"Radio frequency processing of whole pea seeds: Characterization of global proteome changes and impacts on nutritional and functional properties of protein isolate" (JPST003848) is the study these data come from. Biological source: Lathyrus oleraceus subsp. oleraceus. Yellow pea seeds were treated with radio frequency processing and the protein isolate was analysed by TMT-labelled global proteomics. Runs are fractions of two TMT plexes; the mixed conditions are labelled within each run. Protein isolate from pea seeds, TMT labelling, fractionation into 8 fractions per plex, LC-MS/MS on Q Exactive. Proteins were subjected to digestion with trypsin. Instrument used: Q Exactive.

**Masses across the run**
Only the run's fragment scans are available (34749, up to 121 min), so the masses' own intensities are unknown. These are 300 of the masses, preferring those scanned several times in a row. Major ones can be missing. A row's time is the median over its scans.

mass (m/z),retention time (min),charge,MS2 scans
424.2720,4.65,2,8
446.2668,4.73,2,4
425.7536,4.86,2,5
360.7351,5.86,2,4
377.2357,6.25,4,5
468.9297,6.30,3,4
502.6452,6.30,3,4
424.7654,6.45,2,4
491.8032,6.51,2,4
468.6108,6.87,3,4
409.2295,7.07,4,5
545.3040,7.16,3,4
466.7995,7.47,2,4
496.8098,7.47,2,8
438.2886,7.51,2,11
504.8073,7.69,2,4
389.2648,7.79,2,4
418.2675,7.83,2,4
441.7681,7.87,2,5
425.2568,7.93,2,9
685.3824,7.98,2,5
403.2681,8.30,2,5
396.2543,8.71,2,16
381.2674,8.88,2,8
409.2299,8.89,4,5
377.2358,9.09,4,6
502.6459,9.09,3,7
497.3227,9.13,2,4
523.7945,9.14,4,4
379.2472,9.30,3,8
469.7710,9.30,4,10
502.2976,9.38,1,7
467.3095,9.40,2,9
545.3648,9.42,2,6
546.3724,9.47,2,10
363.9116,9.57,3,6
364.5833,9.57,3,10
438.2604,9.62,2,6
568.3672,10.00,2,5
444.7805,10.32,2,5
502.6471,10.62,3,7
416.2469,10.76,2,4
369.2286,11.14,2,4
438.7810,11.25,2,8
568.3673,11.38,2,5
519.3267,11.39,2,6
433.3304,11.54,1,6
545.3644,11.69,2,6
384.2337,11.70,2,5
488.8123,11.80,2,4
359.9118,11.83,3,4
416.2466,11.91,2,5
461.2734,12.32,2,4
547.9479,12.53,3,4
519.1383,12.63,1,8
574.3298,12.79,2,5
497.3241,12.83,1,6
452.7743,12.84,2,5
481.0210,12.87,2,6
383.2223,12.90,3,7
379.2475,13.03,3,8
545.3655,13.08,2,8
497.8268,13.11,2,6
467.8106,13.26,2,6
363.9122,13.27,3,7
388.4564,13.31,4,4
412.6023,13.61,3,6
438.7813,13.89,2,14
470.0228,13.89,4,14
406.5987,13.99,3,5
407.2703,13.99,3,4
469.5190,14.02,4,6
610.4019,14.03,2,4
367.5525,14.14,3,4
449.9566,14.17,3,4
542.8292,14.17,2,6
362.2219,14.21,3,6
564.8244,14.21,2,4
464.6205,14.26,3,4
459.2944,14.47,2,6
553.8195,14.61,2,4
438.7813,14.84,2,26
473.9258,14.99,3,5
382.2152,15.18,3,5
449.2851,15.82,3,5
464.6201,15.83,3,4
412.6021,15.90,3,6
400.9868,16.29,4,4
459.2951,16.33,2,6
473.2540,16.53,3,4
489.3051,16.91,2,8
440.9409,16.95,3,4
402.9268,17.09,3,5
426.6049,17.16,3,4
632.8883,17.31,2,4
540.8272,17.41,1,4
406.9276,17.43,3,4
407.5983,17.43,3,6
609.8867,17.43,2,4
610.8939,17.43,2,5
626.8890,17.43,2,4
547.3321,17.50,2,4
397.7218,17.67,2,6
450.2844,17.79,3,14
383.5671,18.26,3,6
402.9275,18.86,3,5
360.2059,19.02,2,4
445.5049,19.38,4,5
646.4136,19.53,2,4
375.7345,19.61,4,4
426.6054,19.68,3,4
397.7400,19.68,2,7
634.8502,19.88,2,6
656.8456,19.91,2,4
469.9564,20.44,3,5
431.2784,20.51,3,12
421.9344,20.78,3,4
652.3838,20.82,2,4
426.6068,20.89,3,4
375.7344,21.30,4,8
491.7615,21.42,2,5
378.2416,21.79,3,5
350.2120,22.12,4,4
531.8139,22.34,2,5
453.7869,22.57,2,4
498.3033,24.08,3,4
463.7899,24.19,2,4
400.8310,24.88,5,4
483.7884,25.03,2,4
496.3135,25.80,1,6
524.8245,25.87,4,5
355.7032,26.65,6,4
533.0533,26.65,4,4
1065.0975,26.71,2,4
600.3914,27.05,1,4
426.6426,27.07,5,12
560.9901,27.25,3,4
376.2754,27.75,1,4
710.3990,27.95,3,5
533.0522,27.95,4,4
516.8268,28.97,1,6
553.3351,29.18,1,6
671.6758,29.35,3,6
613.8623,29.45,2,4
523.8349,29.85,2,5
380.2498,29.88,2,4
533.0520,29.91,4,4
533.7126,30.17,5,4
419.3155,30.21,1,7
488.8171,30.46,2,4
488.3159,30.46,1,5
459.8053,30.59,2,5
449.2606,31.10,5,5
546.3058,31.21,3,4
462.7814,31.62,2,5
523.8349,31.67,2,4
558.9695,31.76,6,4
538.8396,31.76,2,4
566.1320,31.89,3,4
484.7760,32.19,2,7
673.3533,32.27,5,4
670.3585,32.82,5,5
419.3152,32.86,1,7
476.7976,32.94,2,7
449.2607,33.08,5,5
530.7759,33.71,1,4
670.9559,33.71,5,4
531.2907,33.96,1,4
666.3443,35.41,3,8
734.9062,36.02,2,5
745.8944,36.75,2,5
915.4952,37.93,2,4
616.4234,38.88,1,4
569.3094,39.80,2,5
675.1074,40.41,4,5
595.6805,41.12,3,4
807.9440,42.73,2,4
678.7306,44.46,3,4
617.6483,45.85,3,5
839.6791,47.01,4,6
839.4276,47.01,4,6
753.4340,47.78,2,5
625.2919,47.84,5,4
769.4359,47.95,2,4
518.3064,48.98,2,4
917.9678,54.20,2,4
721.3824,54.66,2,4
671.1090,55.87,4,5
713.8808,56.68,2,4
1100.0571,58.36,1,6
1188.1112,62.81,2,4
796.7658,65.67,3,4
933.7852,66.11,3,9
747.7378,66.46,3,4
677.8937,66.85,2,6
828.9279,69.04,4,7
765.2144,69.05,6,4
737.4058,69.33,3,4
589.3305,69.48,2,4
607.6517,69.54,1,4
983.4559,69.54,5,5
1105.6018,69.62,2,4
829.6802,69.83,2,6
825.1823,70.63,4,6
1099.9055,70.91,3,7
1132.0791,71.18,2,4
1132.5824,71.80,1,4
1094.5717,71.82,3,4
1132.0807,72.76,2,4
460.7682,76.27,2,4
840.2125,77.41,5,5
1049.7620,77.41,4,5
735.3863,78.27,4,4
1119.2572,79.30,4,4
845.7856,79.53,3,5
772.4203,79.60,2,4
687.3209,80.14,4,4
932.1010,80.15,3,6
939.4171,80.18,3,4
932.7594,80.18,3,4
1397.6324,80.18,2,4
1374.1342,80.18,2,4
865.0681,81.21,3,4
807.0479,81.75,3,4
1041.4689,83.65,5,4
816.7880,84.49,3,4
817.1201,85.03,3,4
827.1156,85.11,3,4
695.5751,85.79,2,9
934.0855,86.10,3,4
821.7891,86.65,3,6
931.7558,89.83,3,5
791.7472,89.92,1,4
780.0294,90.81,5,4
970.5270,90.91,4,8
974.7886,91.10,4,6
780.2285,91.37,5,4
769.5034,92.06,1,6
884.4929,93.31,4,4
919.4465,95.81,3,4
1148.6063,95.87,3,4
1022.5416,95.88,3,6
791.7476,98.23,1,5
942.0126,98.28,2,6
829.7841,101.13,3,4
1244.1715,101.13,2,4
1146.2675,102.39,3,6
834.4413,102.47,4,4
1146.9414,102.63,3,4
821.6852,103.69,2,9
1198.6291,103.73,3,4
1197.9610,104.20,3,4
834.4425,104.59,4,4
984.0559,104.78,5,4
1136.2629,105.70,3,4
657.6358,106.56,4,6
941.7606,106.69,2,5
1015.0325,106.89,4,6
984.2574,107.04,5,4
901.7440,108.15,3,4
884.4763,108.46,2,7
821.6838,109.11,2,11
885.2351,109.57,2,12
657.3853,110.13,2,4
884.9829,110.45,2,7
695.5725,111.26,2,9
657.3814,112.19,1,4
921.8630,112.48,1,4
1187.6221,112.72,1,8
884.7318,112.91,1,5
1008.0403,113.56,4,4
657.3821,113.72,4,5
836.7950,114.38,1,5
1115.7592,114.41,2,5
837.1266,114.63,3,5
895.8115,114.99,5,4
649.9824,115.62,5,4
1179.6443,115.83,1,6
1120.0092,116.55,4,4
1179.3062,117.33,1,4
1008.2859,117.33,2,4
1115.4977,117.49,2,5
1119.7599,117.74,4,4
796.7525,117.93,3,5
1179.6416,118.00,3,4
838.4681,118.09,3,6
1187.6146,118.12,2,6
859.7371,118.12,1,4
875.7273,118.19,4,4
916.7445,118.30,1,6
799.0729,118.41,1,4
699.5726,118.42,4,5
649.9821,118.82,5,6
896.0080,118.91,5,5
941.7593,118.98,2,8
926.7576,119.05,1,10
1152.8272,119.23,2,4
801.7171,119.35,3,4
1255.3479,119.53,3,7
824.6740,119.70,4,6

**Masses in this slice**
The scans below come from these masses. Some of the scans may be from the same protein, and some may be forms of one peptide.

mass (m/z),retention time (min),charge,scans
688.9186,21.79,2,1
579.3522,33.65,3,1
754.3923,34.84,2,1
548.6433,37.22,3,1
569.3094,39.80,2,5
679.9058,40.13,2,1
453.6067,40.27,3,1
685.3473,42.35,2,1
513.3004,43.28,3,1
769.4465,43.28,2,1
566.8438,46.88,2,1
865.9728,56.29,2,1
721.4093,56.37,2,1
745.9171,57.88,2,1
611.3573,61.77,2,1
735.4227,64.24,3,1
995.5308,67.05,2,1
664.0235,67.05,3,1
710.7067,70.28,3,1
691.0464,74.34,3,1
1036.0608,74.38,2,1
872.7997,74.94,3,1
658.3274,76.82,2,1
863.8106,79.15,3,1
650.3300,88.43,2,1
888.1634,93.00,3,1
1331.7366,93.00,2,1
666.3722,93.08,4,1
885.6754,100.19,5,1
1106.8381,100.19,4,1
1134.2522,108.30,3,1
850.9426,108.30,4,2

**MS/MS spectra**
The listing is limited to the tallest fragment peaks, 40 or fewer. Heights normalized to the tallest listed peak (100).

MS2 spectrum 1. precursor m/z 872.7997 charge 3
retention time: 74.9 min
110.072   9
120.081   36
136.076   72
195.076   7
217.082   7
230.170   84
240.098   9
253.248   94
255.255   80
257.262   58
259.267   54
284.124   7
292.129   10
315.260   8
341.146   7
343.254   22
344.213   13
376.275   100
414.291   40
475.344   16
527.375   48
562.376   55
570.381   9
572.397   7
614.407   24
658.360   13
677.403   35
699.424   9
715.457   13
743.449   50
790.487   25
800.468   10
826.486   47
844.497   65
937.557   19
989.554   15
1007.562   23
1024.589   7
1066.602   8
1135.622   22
Sequence: (tmt)-LAISETYQQTDAEFLDSVK(tmt)
Posterior probability: 99%
From: protein-serine/threonine phosphatase (KIW84_052420, A0A9D4WQ20)
Peak annotations: y1 376.275; whole tag 230.170; imm. Y 136.076; b6 844.497; y3 562.376; b5 743.449; b3 527.375; b6-H2O 826.486; b2 414.291; imm. F 120.081; y4 677.403; y5 790.487; b4 614.407; b7 1007.562; b1 343.254; b8 1135.622; y6 937.557; y2 475.344; b7-H2O 989.554; a5 715.457; internal-YQ 292.129; a1 315.260; y7 1066.602; internal-SE 217.082

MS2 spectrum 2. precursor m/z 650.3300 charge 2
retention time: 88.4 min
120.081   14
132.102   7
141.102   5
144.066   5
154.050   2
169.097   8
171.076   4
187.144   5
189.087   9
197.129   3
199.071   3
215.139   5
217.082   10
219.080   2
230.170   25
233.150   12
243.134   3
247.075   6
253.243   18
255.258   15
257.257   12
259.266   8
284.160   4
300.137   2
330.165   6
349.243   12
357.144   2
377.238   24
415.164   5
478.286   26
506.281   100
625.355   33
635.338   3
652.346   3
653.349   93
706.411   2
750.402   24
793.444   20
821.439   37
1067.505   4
Sequence: (tmt)-FEFPAMDTL
Posterior probability: 99%
From: Ribulose bisphosphate carboxylase large chain (rbcL, P04717)
Peak annotations: b2 506.281; b3 653.349; b5 821.439; a3 625.355; a2 478.286; whole tag 230.170; b1 377.238; b4 750.402; a5 793.444; imm. F 120.081; a1 349.243; y2 233.150; internal-DT 217.082; internal-DT-CO 189.087; internal-PA 169.097; y1 132.102; y3-H2O 330.165; internal-MD 247.075; y2-H2O 215.139; internal-PAMD 415.164; internal-PA-CO 141.102; b7 1067.505; internal-DT-H2O 199.071; b3-H2O 635.338; internal-MD-CO 219.080; internal-PAM 300.137

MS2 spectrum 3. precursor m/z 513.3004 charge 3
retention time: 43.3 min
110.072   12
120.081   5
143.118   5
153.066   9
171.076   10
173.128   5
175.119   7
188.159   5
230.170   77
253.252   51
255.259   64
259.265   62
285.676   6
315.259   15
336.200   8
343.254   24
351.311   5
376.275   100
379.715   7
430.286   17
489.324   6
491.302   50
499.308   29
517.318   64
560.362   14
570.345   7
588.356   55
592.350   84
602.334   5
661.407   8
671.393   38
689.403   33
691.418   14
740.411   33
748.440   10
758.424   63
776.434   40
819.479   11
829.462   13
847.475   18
Sequence: (tmt)-ISSATSAVTDK(tmt)
Posterior probability: 99%
From: Low-temperature-induced 65 kDa protein (KIW84_012911, A0A9D5BIT4)
Peak annotations: y1 376.275; y3 592.350; whole tag 230.170; b3 517.318; b6-H2O 758.424; b4 588.356; y2 491.302; b6 776.434; b5-H2O 671.393; b5 689.403; b3-H2O 499.308; b1 343.254; b7 847.475; b2 430.286; a1 315.259; a4 560.362; y4 691.418; b7-H2O 829.462; a7 819.479; a6 748.440; a5 661.407; b4-H2O 570.345; a3 489.324

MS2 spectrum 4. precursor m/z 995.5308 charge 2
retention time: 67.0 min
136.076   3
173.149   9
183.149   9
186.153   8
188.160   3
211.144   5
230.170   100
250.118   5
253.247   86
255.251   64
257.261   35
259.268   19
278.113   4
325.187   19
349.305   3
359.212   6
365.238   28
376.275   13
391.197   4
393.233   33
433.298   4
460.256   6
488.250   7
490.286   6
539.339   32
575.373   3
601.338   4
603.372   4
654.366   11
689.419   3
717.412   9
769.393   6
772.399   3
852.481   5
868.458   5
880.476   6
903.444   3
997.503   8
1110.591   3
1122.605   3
Sequence: (tmt)-YPINYIEVDDYK(tmt)
Posterior probability: 99%
From: NAD-dependent epimerase/dehydratase domain-containing protein (KIW84_076980, A0A9D4VZ76)
Peak annotations: whole tag 230.170; b1 393.233; y2 539.339; a1 365.238; internal-PIN 325.187; y1 376.275; y3 654.366; b4 717.412; y6 997.503; internal-PINY 488.250; b2 490.286; b5 880.476; y4 769.393; y5 868.458; a5 852.481; internal-PINYI 601.338; b3 603.372; internal-INY 391.197; y7 1110.591; b7 1122.605; a3 575.373; imm. Y 136.076; a4 689.419

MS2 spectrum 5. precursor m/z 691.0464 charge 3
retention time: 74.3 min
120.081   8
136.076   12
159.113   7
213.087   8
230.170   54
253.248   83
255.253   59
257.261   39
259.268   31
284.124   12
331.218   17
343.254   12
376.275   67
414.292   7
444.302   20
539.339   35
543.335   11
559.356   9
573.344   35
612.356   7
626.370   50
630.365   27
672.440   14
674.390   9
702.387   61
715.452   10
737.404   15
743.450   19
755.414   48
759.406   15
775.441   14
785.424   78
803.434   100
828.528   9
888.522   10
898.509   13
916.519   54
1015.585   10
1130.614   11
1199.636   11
Sequence: (tmt)-TIEETLVDSVESYK(tmt)
Posterior probability: 99%
From: NAD-dependent epimerase/dehydratase domain-containing protein (KIW84_076980, A0A9D4VZ76)
Peak annotations: b5 803.434; b5-H2O 785.424; y1 376.275; b4 702.387; whole tag 230.170; b6 916.519; y3 626.370; y4 755.414; b3 573.344; y2 539.339; b2 444.302; b1 331.218; y4-H2O 737.404; a5 775.441; b6-H2O 898.509; imm. Y 136.076; b8 1130.614; b9-H2O 1199.636; a6 888.522; b7 1015.585; a4 674.390

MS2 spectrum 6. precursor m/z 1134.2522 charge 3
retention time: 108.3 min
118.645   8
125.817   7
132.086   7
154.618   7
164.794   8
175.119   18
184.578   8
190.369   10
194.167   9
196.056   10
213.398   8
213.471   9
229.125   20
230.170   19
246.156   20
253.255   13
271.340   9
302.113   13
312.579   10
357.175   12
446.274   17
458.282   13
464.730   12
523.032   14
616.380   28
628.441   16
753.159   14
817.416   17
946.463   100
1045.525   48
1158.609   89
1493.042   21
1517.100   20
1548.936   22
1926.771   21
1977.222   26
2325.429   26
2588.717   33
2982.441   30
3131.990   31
Sequence: (tmt)-IDEETEVLVLASDGLWDVVQNDDAVSIAR
Posterior probability: 90%
From: protein-serine/threonine phosphatase (KIW84_052420, A0A9D4WQ20)
Peak annotations: b6 946.463; b8 1158.609; b7 1045.525; y6 616.380; y2 246.156; whole tag 230.170; y1 175.119; y4 446.274; b5 817.416; b2 458.282; internal-WD 302.113

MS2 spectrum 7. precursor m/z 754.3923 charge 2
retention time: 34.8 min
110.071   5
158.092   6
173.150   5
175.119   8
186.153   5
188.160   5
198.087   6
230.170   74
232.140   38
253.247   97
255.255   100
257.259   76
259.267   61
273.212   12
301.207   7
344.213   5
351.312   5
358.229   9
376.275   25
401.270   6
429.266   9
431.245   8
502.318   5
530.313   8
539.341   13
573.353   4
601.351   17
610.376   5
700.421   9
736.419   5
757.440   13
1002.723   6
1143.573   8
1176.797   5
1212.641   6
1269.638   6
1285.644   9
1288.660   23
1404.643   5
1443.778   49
Sequence: (tmt)-AGATAVGLSGM(ox)DGR
Posterior probability: 99%
From: acetylglutamate kinase (KIW84_050929, A0A9D5AD54)
Peak annotations: whole tag 230.170; y2 232.140; b5 601.351; b7 757.440; a1 273.212; b3 429.266; b6 700.421; b2 358.229; y1 175.119; b4 530.313; y13-CH4SO 1143.573; b1 301.207; a3 401.270; y1-NH3 158.092; b12-CH4SO 1212.641; a4 502.318; a5 573.353

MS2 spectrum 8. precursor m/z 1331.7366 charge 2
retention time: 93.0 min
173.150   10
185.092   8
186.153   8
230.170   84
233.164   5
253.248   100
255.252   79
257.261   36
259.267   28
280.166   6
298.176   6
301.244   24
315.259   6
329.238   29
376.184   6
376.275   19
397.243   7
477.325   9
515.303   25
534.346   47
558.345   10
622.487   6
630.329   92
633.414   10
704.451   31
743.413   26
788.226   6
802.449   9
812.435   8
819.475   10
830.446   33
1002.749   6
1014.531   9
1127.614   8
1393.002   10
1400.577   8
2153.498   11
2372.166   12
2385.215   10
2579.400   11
Sequence: (tmt)-VADDLSPSIVFIDEIDAVGTK(tmt)
Posterior probability: 99%
From: 26S proteasome regulatory subunit 4 A (KIW84_031837, A0A9D5AVR9)
Peak annotations: b4 630.329; whole tag 230.170; y3 534.346; b6 830.446; y5 704.451; b1 329.238; b5 743.413; b3 515.303; a1 301.244; y1 376.275; y6 819.475; y4 633.414; y6-NH3 802.449; b8 1014.531; y2 477.325; b9 1127.614; internal-SP 185.092; b6-H2O 812.435; internal-PSIV 397.243; internal-LSP-H2O 280.166; internal-LSP 298.176; internal-FID 376.184

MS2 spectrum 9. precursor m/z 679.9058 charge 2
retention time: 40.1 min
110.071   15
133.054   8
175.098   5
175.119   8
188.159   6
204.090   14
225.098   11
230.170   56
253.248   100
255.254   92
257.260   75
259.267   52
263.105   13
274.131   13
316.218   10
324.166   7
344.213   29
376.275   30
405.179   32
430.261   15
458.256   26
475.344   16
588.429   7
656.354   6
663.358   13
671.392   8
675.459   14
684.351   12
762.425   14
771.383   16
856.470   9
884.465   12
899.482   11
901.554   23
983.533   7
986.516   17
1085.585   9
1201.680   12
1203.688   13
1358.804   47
Sequence: (tmt)-NNPESLVK(tmt)
Posterior probability: 99%
From: acetylglutamate kinase (KIW84_050929, A0A9D5AD54)
Peak annotations: whole tag 230.170; p 1358.804; y1 376.275; b1 344.213; b2 458.256; y6 901.554; y2 475.344; b5 771.383; a2 430.261; y4 675.459; b4 684.351; b6 884.465; a1 316.218; a6 856.470; p-NH3^2 671.392; b7 983.533; y3 588.429; a4 656.354

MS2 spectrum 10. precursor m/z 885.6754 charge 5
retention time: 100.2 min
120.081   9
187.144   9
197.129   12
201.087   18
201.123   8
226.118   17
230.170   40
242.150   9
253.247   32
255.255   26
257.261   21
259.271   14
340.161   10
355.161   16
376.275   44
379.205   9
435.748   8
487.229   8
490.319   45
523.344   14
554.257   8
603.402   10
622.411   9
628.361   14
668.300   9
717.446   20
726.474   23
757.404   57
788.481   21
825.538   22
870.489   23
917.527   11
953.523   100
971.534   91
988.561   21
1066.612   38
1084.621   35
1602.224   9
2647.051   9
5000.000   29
Sequence: (tmt)-IGNNEITILVTDAESASDINPQEAQQTLQIAEANLNK(tmt)
Posterior probability: 90%
From: ATP synthase epsilon chain, chloroplastic (atpE, P05039)
Peak annotations: b7-H2O 953.523; b7 971.534; b5 757.404; y2 490.319; y1 376.275; whole tag 230.170; b8-H2O 1066.612; b8 1084.621; b6 870.489; y5 788.481; y7 988.561; y4 717.446; internal-AE 201.087; internal-PQ 226.118; internal-PQE 355.161; b4 628.361; y6 917.527; internal-NPQ 340.161; y3 603.402; internal-LQ 242.150; internal-VT 201.123; internal-PQEAQ 554.257

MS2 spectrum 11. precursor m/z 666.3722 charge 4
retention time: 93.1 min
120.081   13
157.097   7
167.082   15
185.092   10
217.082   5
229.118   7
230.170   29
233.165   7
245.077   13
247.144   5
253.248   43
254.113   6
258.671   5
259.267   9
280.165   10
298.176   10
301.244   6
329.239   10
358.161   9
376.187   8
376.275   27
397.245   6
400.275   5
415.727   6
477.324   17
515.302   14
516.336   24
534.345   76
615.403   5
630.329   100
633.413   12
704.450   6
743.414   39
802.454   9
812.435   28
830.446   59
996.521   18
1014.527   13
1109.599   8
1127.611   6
The same neutral mass as scan 8, at another charge and at about the same time. Recurring here: that scan's b6, b8, b9, y1, y2, y3, y4 and y5.
Sequence: (tmt)-VADDLSPSIVFIDEIDAVGTK(tmt)
Posterior probability: 99%
From: 26S proteasome regulatory subunit 4 A (KIW84_031837, A0A9D5AVR9)
Peak annotations: b4 630.329; y3 534.345; b6 830.446; b5 743.414; whole tag 230.170; b6-H2O 812.435; y1 376.275; y3-H2O 516.336; b8-H2O 996.521; y2 477.324; internal-SP-H2O 167.082; b3 515.302; imm. F 120.081; b8 1014.527; internal-DE 245.077; y4 633.413; internal-SP 185.092; b1 329.239; internal-LSP 298.176; internal-LSP-H2O 280.165; y6-NH3 802.454; internal-IDE 358.161; b9-H2O 1109.599; internal-FID 376.187; internal-DL 229.118; internal-VG 157.097; internal-PSIV 397.245; b9 1127.611; a1 301.244; y5 704.450; b2 400.275; y4-H2O 615.403; internal-VF 247.144; y3-H2O^2 258.671; internal-DE-CO 217.082

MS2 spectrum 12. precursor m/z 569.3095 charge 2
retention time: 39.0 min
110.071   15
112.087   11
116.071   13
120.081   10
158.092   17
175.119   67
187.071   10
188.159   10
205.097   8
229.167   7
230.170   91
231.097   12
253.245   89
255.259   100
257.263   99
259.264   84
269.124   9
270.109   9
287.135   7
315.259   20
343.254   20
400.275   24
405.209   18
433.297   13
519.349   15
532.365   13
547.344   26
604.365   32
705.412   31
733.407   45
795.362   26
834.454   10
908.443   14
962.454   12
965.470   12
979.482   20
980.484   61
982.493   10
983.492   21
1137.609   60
Sequence: (tmt)-LGFGETER
Posterior probability: 99%
From: Low-temperature-induced 65 kDa protein (KIW84_012911, A0A9D5BIT4)
Peak annotations: whole tag 230.170; y1 175.119; p 1137.609; b5 733.407; b4 604.365; a5 705.412; b3 547.344; y7 795.362; b2 400.275; a1 315.259; b1 343.254; y3 405.209; y1-NH3 158.092; a3 519.349; imm. R-NH3 112.087; imm. F 120.081; b6 834.454; y2-NH3 287.135

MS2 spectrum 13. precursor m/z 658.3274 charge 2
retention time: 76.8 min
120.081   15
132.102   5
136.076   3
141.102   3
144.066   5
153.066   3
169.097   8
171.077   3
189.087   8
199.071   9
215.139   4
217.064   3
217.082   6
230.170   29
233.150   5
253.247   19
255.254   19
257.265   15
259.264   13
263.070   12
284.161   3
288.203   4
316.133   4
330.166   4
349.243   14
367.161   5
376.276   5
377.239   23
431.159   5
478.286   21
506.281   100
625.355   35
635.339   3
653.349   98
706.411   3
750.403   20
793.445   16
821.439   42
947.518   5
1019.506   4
Relative to scan 2, this peptide measures about 15.99 Da heavier. Recurring here: that scan's b1, b2, b3, b4, b5, y1 and y2.
Sequence: (tmt)-FEFPAM(ox)DTL
Posterior probability: 99%
From: Ribulose bisphosphate carboxylase large chain (rbcL, P04717)
Peak annotations: b2 506.281; b3 653.349; b5 821.439; a3 625.355; whole tag 230.170; b1 377.239; a2 478.286; b4 750.403; a5 793.445; imm. F 120.081; a1 349.243; internal-M(ox)D 263.070; internal-DT-H2O 199.071; internal-PA 169.097; internal-DT-CO 189.087; internal-DT 217.082; y2 233.150; internal-PAM(ox)D 431.159; y1 132.102; internal-PAM(ox) 316.133; b7-CH4SO 1019.506; y2-H2O 215.139; y3-H2O 330.166; internal-PA-CO 141.102; b3-H2O 635.339

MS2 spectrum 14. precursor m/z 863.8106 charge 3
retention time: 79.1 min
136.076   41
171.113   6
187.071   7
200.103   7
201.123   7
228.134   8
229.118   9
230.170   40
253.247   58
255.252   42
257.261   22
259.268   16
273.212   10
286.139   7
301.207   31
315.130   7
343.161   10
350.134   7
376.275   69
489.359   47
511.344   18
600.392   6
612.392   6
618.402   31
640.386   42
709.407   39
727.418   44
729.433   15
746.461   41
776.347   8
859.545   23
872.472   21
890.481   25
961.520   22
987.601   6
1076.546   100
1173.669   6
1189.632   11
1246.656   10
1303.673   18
Sequence: (tmt)-APLESYADIGGLDAQIQEIK(tmt)
Posterior probability: 99%
From: 26S proteasome regulatory subunit 4 A (KIW84_031837, A0A9D5AVR9)
Peak annotations: b8 1076.546; y1 376.275; y2 489.359; b5 727.418; b4 640.386; y4 746.461; imm. Y 136.076; whole tag 230.170; b5-H2O 709.407; y3 618.402; b1 301.207; b6 890.481; y5 859.545; b7 961.520; b6-H2O 872.472; b3 511.344; b11 1303.673; y4-NH3 729.433; b9 1189.632; a1 273.212; internal-DIGG 343.161; b10 1246.656; internal-DI 229.118; internal-IGG 228.134; internal-AD 187.071; internal-YAD 350.134; internal-DI-CO 201.123; internal-DAQ 315.130; internal-DIG 286.139; internal-AQ 200.103; a4 612.392; y8 1173.669; y3-H2O 600.392; y6 987.601; internal-IG 171.113

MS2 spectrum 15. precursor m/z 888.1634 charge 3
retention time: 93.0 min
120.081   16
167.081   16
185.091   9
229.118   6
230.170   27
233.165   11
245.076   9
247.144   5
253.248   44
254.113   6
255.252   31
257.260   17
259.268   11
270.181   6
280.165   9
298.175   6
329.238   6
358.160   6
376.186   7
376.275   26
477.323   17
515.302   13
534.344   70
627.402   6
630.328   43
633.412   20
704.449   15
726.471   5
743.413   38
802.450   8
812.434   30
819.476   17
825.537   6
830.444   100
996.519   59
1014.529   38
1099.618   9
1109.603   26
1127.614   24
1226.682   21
The same neutral mass as scan 11, in a different charge state and at about the same time. Shared peaks include scan 11's b6, b8, b9, y1, y2, y3, y4 and y5.
Sequence: (tmt)-VADDLSPSIVFIDEIDAVGTK(tmt)
Posterior probability: 99%
From: 26S proteasome regulatory subunit 4 A (KIW84_031837, A0A9D5AVR9)
Peak annotations: b6 830.444; y3 534.344; b8-H2O 996.519; b4 630.328; b5 743.413; b8 1014.529; b6-H2O 812.434; whole tag 230.170; b9-H2O 1109.603; y1 376.275; b9 1127.614; b10 1226.682; y4 633.412; y2 477.323; y6 819.476; imm. F 120.081; internal-SP-H2O 167.081; y5 704.449; b3 515.302; internal-DE 245.076; internal-SP 185.091; a9 1099.618; internal-LSP-H2O 280.165; y6-NH3 802.450; internal-FID 376.186; b1 329.238; internal-LSP 298.175; internal-DL 229.118; internal-IDE 358.160; internal-VF 247.144

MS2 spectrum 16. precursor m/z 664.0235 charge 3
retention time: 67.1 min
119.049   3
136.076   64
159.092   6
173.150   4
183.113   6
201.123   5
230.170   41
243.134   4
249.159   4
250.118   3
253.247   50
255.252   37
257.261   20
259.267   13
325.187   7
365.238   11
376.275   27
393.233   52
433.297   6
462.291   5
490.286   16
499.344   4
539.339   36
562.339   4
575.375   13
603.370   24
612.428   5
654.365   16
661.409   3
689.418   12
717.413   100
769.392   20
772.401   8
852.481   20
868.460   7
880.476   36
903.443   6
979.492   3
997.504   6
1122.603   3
Same neutral mass as scan 4, at another charge and at about the same time. Shared peaks include scan 4's b5, b7, y1, y2, y3, y4, y5 and y6.
Sequence: (tmt)-YPINYIEVDDYK(tmt)
Posterior probability: 99%
From: NAD-dependent epimerase/dehydratase domain-containing protein (KIW84_076980, A0A9D4VZ76)
Peak annotations: b4 717.413; imm. Y 136.076; b1 393.233; whole tag 230.170; b5 880.476; y2 539.339; y1 376.275; b3 603.370; y4 769.392; a5 852.481; y3 654.365; b2 490.286; a3 575.375; a4 689.418; a1 365.238; y5 868.460; internal-PIN 325.187; y6 997.504; a2 462.291; internal-IE 243.134; y6-H2O 979.492; b7 1122.603
Probable co-eluting peptide: (tmt)-EIENGMLWEVEGK(tmt), charge 3, m/z 664.69; its peaks: y2 433.297; y3 562.339; y4 661.409; b5 772.401; b6 903.443

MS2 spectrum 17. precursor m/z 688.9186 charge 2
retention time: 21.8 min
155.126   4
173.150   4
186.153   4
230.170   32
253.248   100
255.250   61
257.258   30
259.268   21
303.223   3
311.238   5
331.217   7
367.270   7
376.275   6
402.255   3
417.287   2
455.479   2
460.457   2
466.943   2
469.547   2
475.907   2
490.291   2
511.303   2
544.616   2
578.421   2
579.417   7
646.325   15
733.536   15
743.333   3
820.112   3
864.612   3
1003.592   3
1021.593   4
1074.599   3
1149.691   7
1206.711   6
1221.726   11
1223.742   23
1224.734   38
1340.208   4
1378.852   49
Sequence: not identified

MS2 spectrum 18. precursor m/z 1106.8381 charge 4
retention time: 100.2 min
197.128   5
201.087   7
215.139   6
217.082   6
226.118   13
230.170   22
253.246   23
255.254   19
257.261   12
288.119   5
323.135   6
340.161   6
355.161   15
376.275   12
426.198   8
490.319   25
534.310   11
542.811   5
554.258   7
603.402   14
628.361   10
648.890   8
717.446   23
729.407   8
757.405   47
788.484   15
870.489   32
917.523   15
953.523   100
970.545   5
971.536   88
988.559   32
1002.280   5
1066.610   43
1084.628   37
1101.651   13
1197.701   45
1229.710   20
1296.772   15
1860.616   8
Same neutral mass as scan 10, at another charge and at about the same time. Shared peaks include scan 10's b8, y1, y2, y3, y4, y5, y6 and y7.
Sequence: (tmt)-IGNNEITILVTDAESASDINPQEAQQTLQIAEANLNK(tmt)
Posterior probability: 90%
From: ATP synthase epsilon chain, chloroplastic (atpE, P05039)
Peak annotations: b7-H2O 953.523; b7 971.536; b5 757.405; b9 1197.701; b8-H2O 1066.610; b8 1084.628; y7 988.559; b6 870.489; y2 490.319; y4 717.446; whole tag 230.170; y9 1229.710; b10 1296.772; internal-PQE 355.161; y6 917.523; y5 788.484; y3 603.402; y8 1101.651; internal-PQ 226.118; y1 376.275; b4 628.361; internal-PQEA 426.198; a5 729.407; internal-PQEAQ 554.258; internal-AE 201.087; internal-TD 217.082; internal-IT 215.139; internal-NPQ 340.161; y7-H2O 970.545; y8-NH3^2 542.811; internal-IT-H2O 197.128; internal-TDA 288.119

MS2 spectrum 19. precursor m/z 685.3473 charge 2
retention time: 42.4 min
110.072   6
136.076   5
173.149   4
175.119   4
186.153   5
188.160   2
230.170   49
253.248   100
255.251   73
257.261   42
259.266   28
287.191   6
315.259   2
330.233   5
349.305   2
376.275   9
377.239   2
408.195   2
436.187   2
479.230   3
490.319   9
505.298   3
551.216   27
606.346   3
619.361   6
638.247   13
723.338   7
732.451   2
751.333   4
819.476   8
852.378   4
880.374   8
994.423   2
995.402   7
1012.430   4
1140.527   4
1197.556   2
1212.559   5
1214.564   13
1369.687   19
Sequence: [+229.1629]-GC[+45.9877]DSLENK[+229.1629]
Posterior probability: 90%
From: NAD-dependent epimerase/dehydratase domain-containing protein (KIW84_076980, A0A9D4VZ76)
Peak annotations: whole tag 230.170; b3 551.216; p 1369.687; b4 638.247; y2 490.319; y1 376.275; y5 819.476; b6 880.374; a5 723.338; y3 619.361; b1 287.191; a6 852.378; b5 751.333; b2 436.187; b7 994.423; y4 732.451; a2 408.195

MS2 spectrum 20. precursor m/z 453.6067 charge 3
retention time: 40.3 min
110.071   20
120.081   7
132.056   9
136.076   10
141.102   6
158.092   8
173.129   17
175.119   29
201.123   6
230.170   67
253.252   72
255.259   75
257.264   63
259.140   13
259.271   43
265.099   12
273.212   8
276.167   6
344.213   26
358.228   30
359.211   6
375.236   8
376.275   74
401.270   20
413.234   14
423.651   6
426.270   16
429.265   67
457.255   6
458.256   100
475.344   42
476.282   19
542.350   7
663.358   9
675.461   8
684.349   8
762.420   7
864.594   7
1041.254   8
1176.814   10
The same neutral mass as scan 9, at another charge and at about the same time. Recurring here: that scan's b1, b2, b4, y1, y2 and y4.
Sequence: (tmt)-NNPESLVK(tmt)
Posterior probability: 98%
From: acetylglutamate kinase (KIW84_050929, A0A9D5AD54)
Peak annotations: b2 458.256; y1 376.275; whole tag 230.170; y2 475.344; b1 344.213; y4 675.461; b4 684.349

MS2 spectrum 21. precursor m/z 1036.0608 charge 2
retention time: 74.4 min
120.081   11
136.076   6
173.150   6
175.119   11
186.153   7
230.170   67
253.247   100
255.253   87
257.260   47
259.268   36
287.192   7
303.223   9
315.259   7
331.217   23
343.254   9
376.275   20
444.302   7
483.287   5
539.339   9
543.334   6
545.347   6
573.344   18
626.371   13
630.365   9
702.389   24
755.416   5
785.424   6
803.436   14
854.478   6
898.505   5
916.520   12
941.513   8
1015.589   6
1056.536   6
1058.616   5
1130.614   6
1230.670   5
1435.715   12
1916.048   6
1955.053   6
Same neutral mass as scan 5, in a different charge state and at about the same time. Recurring here: that scan's b5, b6, b7, b8, y1, y2, y3 and y4.
Sequence: (tmt)-TIEETLVDSVESYK(tmt)
Posterior probability: 99%
From: NAD-dependent epimerase/dehydratase domain-containing protein (KIW84_076980, A0A9D4VZ76)
Peak annotations: whole tag 230.170; b4 702.389; b1 331.217; y1 376.275; b3 573.344; b5 803.436; y3 626.371; b6 916.520; a1 303.223; y2 539.339; y6 941.513; b2 444.302; y7 1056.536; imm. Y 136.076; b5-H2O 785.424; b7 1015.589; a3 545.347; y5 854.478; b8 1130.614; y4 755.416; b6-H2O 898.505

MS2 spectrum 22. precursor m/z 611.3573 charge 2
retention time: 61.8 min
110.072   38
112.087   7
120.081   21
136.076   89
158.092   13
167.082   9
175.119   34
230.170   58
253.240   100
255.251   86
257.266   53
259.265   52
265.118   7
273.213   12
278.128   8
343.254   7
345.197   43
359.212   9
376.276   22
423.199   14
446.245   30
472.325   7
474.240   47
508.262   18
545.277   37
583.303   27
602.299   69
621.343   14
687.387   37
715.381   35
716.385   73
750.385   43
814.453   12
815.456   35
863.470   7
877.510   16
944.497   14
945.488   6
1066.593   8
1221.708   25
Sequence: (tmt)-DYLELALR
Posterior probability: 99%
From: GB1/RHD3-type G domain-containing protein (KIW84_073022, A0A9D4VMI6)
Peak annotations: imm. Y 136.076; whole tag 230.170; b1 345.197; b4 750.385; y1 175.119; p 1221.708; b2 508.262; y7 877.510; b3 621.343; y1-NH3 158.092; y4 472.325; b5 863.470; imm. R-NH3 112.087

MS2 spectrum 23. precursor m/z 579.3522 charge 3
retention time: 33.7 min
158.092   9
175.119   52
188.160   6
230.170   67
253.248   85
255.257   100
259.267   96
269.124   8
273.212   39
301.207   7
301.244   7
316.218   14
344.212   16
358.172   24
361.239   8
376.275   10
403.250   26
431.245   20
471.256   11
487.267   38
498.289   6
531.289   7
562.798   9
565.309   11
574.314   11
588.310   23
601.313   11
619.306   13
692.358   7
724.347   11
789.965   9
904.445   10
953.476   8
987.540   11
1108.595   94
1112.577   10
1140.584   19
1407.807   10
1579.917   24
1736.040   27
Sequence: (tmt)-VTESEEVK(tmt)K(tmt)
Posterior probability: 90%
From: Low-temperature-induced 65 kDa protein (KIW84_012911, A0A9D5BIT4)
Peak annotations: whole tag 230.170; p 1736.040; y8 1407.807; y1 376.275; b6 904.445; a1 301.244

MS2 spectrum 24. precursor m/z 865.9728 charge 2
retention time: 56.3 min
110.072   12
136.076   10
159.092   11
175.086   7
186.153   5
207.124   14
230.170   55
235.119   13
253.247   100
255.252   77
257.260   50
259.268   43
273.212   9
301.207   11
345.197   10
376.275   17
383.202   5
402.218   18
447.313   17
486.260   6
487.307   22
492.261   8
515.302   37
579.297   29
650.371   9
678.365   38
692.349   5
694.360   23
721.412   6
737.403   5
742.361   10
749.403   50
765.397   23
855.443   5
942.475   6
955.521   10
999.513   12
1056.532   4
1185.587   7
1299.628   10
Sequence: (tmt)-AYDYLSINDAK(tmt)
Posterior probability: 90%
From: 26S proteasome non-ATPase regulatory subunit 8 A (KIW84_060552, A0A9D5A2Z4)
Peak annotations: whole tag 230.170; b3 579.297; y2 447.313; y1 376.275; b1 301.207; imm. Y 136.076; b4 742.361; a1 273.212; b6 942.475; b5 855.443

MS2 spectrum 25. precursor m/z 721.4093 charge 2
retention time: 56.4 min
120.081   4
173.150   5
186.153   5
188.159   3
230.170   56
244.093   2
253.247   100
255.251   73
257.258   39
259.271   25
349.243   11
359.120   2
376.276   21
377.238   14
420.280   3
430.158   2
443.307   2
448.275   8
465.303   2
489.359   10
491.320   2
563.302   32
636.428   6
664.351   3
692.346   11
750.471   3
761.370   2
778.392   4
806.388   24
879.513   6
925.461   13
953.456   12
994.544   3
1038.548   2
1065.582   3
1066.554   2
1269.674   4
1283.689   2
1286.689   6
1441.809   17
Sequence: (tmt)-FADENFIK(tmt)
Posterior probability: 99%
From: a variant or close relative of adenosylhomocysteinase (KIW84_061324, A0A9D5A6M9)
Peak annotations: whole tag 230.170; b3 563.302; b5 806.388; y1 376.276; p 1441.809; b1 377.238; a6 925.461; b6 953.456; b4 692.346; a1 349.243; y2 489.359; b2 448.275; y3 636.428; y5 879.513; a5 778.392; imm. F 120.081; a2 420.280; y4 750.471; a4 664.351; y6 994.544; y7 1065.582; internal-DEN 359.120; internal-ADEN 430.158

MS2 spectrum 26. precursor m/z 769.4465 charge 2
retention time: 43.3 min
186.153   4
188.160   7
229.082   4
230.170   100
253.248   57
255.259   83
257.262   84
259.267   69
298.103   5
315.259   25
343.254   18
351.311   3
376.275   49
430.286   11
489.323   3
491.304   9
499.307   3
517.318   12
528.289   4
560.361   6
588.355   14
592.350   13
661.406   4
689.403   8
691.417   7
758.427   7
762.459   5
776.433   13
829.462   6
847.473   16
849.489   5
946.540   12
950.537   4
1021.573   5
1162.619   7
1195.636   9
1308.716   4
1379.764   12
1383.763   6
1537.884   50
Same neutral mass as scan 3, at another charge and at about the same time. Recurring here: that scan's b4, b5, b6, b7, y1, y2, y3 and y4.
Sequence: (tmt)-ISSATSAVTDK(tmt)
Posterior probability: 99%
From: Low-temperature-induced 65 kDa protein (KIW84_012911, A0A9D5BIT4)
Peak annotations: whole tag 230.170; p 1537.884; y1 376.275; a1 315.259; b1 343.254; b7 847.473; b4 588.355; y3 592.350; b6 776.433; b8 946.540; b3 517.318; b2 430.286; y2 491.304; y10 1195.636; b5 689.403; y4 691.417; b10 1162.619; b6-H2O 758.427; a4 560.361; b7-H2O 829.462; y5 762.459; y6 849.489; y8 1021.573; y7 950.537; a5 661.406; a3 489.323; b3-H2O 499.307

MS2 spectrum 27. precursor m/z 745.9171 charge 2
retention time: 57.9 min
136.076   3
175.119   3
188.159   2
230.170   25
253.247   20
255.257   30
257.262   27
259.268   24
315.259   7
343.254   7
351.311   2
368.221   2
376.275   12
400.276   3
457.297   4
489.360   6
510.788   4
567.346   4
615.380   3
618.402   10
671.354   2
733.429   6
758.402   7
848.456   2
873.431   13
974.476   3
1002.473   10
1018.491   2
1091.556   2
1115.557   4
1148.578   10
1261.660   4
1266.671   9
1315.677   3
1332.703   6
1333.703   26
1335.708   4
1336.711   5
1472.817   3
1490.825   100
Sequence: (tmt)-LGGWDDEIK(tmt)
Posterior probability: 99%
From: Low-temperature-induced 65 kDa protein (KIW84_012911, A0A9D5BIT4)
Peak annotations: p 1490.825; whole tag 230.170; b6 873.431; y1 376.275; y3 618.402; b7 1002.473; y8 1148.578; b5 758.402; b1 343.254; a1 315.259; y4 733.429; y2 489.360; b8 1115.557; b3 457.297; b2 400.276; a7 974.476; y5 848.456; y7 1091.556

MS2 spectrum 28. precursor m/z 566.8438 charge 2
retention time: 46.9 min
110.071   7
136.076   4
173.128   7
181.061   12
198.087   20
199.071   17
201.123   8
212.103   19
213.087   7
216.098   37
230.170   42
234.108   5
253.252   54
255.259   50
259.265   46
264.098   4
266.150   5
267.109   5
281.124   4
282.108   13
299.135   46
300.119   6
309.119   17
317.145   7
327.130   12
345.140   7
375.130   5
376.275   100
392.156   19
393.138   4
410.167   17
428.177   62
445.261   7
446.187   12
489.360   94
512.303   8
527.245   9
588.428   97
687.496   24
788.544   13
Sequence: (ac)-SSQTVVLK(tmt)
Posterior probability: 99%
From: HMA domain-containing protein (KIW84_062927, A0A9D5A453)
Peak annotations: y1 376.275; y3 588.428; y2 489.360; b4-H2O 428.177; whole tag 230.170; internal-SQ 216.098; y4 687.496; internal-SQ-H2O 198.087; b2-H2O 199.071; y5 788.544; b4 446.187; b3-H2O 327.130; b5-H2O 527.245; internal-TV 201.123; b3 345.140; a3 317.145; internal-TV-CO 173.128

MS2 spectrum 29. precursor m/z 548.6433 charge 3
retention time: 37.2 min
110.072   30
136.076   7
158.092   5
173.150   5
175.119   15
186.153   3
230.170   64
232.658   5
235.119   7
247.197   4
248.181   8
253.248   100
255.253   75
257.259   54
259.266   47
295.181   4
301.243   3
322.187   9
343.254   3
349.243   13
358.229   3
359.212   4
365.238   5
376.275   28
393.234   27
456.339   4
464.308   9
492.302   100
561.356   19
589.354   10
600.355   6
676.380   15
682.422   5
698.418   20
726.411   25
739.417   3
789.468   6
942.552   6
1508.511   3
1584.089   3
Sequence: (tmt)-YVPHEIDGQK(tmt)
Posterior probability: 99%
From: NAD(P)H-hydrate epimerase (KIW84_051558, A0A9D4WMS2)
Peak annotations: b2 492.302; whole tag 230.170; imm. H 110.072; y1 376.275; b1 393.234; b4 726.411; a4 698.418; y3 561.356; y4 676.380; b3 589.354; a2 464.308; imm. Y 136.076; y5 789.468; a1 365.238

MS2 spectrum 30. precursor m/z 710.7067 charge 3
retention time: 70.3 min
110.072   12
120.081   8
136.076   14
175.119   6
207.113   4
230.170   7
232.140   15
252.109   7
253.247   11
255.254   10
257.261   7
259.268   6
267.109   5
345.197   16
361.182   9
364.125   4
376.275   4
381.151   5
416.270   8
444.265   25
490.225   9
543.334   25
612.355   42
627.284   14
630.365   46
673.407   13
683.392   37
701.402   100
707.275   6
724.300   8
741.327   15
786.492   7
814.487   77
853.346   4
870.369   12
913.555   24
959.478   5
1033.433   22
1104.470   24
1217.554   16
Sequence: (tmt)-DVVSALVLAYENHEEGR
Posterior probability: 99%
From: NAD-dependent epimerase/dehydratase domain-containing protein (KIW84_076980, A0A9D4VZ76)
Peak annotations: b5 701.402; b6 814.487; b4 630.365; b4-H2O 612.355; b5-H2O 683.392; b2 444.265; b3 543.334; b7 913.555; y9 1104.470; y8 1033.433; y10 1217.554; b1 345.197; y6 741.327; y2 232.140; imm. Y 136.076; y5 627.284; a5 673.407; imm. H 110.072; y7 870.369; y3 361.182; y4 490.225; y6-NH3 724.300; a2 416.270; whole tag 230.170; internal-NH 252.109; a6 786.492; y1 175.119; internal-ENH 381.151; internal-HE 267.109; y7-NH3 853.346

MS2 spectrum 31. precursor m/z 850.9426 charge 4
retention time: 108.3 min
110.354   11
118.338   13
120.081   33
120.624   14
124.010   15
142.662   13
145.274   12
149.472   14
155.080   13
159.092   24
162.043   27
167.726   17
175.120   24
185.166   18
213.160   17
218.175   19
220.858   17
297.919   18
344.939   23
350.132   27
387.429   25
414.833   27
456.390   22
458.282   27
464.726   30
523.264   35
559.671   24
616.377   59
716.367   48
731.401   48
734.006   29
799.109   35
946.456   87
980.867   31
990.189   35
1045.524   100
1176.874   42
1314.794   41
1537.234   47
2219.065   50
Same neutral mass as scan 6, in a different charge state and at about the same time. Recurring here: that scan's b2, b6, b7, y1 and y6.
Sequence: (tmt)-IDEETEVLVLASDGLWDVVQNDDAVSIAR
Posterior probability: 90%
From: protein-serine/threonine phosphatase (KIW84_052420, A0A9D4WQ20)
Peak annotations: b7 1045.524; b6 946.456; y6 616.377; y7 731.401; b4 716.367; b2 458.282; y1 175.120; imm. W 159.092

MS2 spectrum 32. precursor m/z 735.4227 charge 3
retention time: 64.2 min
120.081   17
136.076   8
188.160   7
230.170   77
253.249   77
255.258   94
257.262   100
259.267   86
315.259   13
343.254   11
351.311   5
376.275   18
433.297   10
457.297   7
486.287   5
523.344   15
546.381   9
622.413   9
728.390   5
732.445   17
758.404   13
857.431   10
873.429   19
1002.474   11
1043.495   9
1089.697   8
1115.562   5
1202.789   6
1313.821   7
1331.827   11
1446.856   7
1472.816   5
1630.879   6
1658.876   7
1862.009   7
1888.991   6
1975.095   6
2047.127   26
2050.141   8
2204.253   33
Relative to scan 27, this peptide measures about 713.43 Da heavier. Recurring here: scan 27's b1, b3, b5, b6, b7, b8 and y1. Moved by the same mass: scan 27's y2 to 1202.789 (y7 here), y3 to 1331.827 (y8 here), y4 to 1446.856 (y9 here), y8 to 1862.009 (y13 here).
Sequence: (tmt)-LGGWDDEIK(tmt)GELGK(tmt)
Posterior probability: 99%
From: Low-temperature-induced 65 kDa protein (KIW84_012911, A0A9D5BIT4)
Peak annotations: whole tag 230.170; p 2204.253; b6 873.429; y1 376.275; y5 732.445; b5 758.404; a1 315.259; y8 1331.827; b1 343.254; b7 1002.474; y2 433.297; y3 546.381; y6 1089.697; b11 1658.876; y9 1446.856; y13 1862.009; b3 457.297; y8-H2O 1313.821; a11 1630.879; y7 1202.789; b9-NH3^2 728.390; b8 1115.562; b9 1472.816

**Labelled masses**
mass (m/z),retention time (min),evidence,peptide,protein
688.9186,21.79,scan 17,no label,-
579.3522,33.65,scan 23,(tmt)-VTESEEVK(tmt)K(tmt),Low-temperature-induced 65 kDa protein (A0A9D5BIT4)
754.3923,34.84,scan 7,(tmt)-AGATAVGLSGM(ox)DGR,acetylglutamate kinase (A0A9D5AD54)
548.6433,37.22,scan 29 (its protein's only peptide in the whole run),(tmt)-YVPHEIDGQK(tmt),NAD(P)H-hydrate epimerase (A0A9D4WMS2) (rests on one peptide)
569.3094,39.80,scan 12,(tmt)-LGFGETER,Low-temperature-induced 65 kDa protein (A0A9D5BIT4)
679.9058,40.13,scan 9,(tmt)-NNPESLVK(tmt),acetylglutamate kinase (A0A9D5AD54)
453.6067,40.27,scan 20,(tmt)-NNPESLVK(tmt),acetylglutamate kinase (A0A9D5AD54)
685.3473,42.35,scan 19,[+229.1629]-GC[+45.9877]DSLENK[+229.1629],NAD-dependent epimerase/dehydratase domain-containing protein (A0A9D4VZ76)
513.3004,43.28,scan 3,(tmt)-ISSATSAVTDK(tmt),Low-temperature-induced 65 kDa protein (A0A9D5BIT4)
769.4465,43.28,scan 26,(tmt)-ISSATSAVTDK(tmt),Low-temperature-induced 65 kDa protein (A0A9D5BIT4)
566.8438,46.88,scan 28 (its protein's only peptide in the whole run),(ac)-SSQTVVLK(tmt),HMA domain-containing protein (A0A9D5A453) (rests on one peptide)
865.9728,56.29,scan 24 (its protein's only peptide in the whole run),(tmt)-AYDYLSINDAK(tmt),26S proteasome non-ATPase regulatory subunit 8 A (A0A9D5A2Z4) (rests on one peptide)
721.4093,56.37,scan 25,(tmt)-FADENFIK(tmt),a variant or close relative of adenosylhomocysteinase (A0A9D5A6M9)
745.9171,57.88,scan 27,(tmt)-LGGWDDEIK(tmt),Low-temperature-induced 65 kDa protein (A0A9D5BIT4)
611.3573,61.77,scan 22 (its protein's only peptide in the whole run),(tmt)-DYLELALR,GB1/RHD3-type G domain-containing protein (A0A9D4VMI6) (rests on one peptide)
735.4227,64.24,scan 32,(tmt)-LGGWDDEIK(tmt)GELGK(tmt),Low-temperature-induced 65 kDa protein (A0A9D5BIT4)
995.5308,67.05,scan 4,(tmt)-YPINYIEVDDYK(tmt),NAD-dependent epimerase/dehydratase domain-containing protein (A0A9D4VZ76)
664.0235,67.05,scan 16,(tmt)-YPINYIEVDDYK(tmt),NAD-dependent epimerase/dehydratase domain-containing protein (A0A9D4VZ76)
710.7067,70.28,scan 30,(tmt)-DVVSALVLAYENHEEGR,NAD-dependent epimerase/dehydratase domain-containing protein (A0A9D4VZ76)
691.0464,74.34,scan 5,(tmt)-TIEETLVDSVESYK(tmt),NAD-dependent epimerase/dehydratase domain-containing protein (A0A9D4VZ76)
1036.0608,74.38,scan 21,(tmt)-TIEETLVDSVESYK(tmt),NAD-dependent epimerase/dehydratase domain-containing protein (A0A9D4VZ76)
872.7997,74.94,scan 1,(tmt)-LAISETYQQTDAEFLDSVK(tmt),protein-serine/threonine phosphatase (A0A9D4WQ20)
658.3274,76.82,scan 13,(tmt)-FEFPAM(ox)DTL,rbcL
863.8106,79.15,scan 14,(tmt)-APLESYADIGGLDAQIQEIK(tmt),26S proteasome regulatory subunit 4 A (A0A9D5AVR9)
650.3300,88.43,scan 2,(tmt)-FEFPAMDTL,rbcL
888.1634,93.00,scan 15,(tmt)-VADDLSPSIVFIDEIDAVGTK(tmt),26S proteasome regulatory subunit 4 A (A0A9D5AVR9)
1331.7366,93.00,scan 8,(tmt)-VADDLSPSIVFIDEIDAVGTK(tmt),26S proteasome regulatory subunit 4 A (A0A9D5AVR9)
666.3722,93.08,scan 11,(tmt)-VADDLSPSIVFIDEIDAVGTK(tmt),26S proteasome regulatory subunit 4 A (A0A9D5AVR9)
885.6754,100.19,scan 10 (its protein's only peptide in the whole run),(tmt)-IGNNEITILVTDAESASDINPQEAQQTLQIAEANLNK(tmt),atpE (rests on one peptide)
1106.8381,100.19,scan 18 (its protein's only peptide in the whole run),(tmt)-IGNNEITILVTDAESASDINPQEAQQTLQIAEANLNK(tmt),atpE (rests on one peptide)
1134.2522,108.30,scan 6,(tmt)-IDEETEVLVLASDGLWDVVQNDDAVSIAR,protein-serine/threonine phosphatase (A0A9D4WQ20)
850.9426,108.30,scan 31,(tmt)-IDEETEVLVLASDGLWDVVQNDDAVSIAR,protein-serine/threonine phosphatase (A0A9D4WQ20)

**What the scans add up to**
- Scans 1, 6 and 31: 2 peptides of protein-serine/threonine phosphatase (KIW84_052420, A0A9D4WQ20). These scans cover residues 163-181 and 282-310 of its 363 residues.
- Scans 3, 12, 23, 26, 27 and 32: 5 peptides of Low-temperature-induced 65 kDa protein (KIW84_012911, A0A9D5BIT4). These scans cover residues 780-790, 848-855, 977-985 and 987-1000 of its 1036 residues.
- Scans 4, 5, 16, 19, 21 and 30: 4 peptides of NAD-dependent epimerase/dehydratase domain-containing protein (KIW84_076980, A0A9D4VZ76). These scans cover residues 216-223, 232-248, 274-285 and 301-314 of its 324 residues.
- Scans 7, 9 and 20: 2 peptides of acetylglutamate kinase (KIW84_050929, A0A9D5AD54). These scans cover residues 171-184 and 269-276 of its 341 residues.
- Scans 8, 11, 14 and 15: 2 peptides of 26S proteasome regulatory subunit 4 A (KIW84_031837, A0A9D5AVR9). These scans cover residues 185-204 and 279-299 of its 446 residues.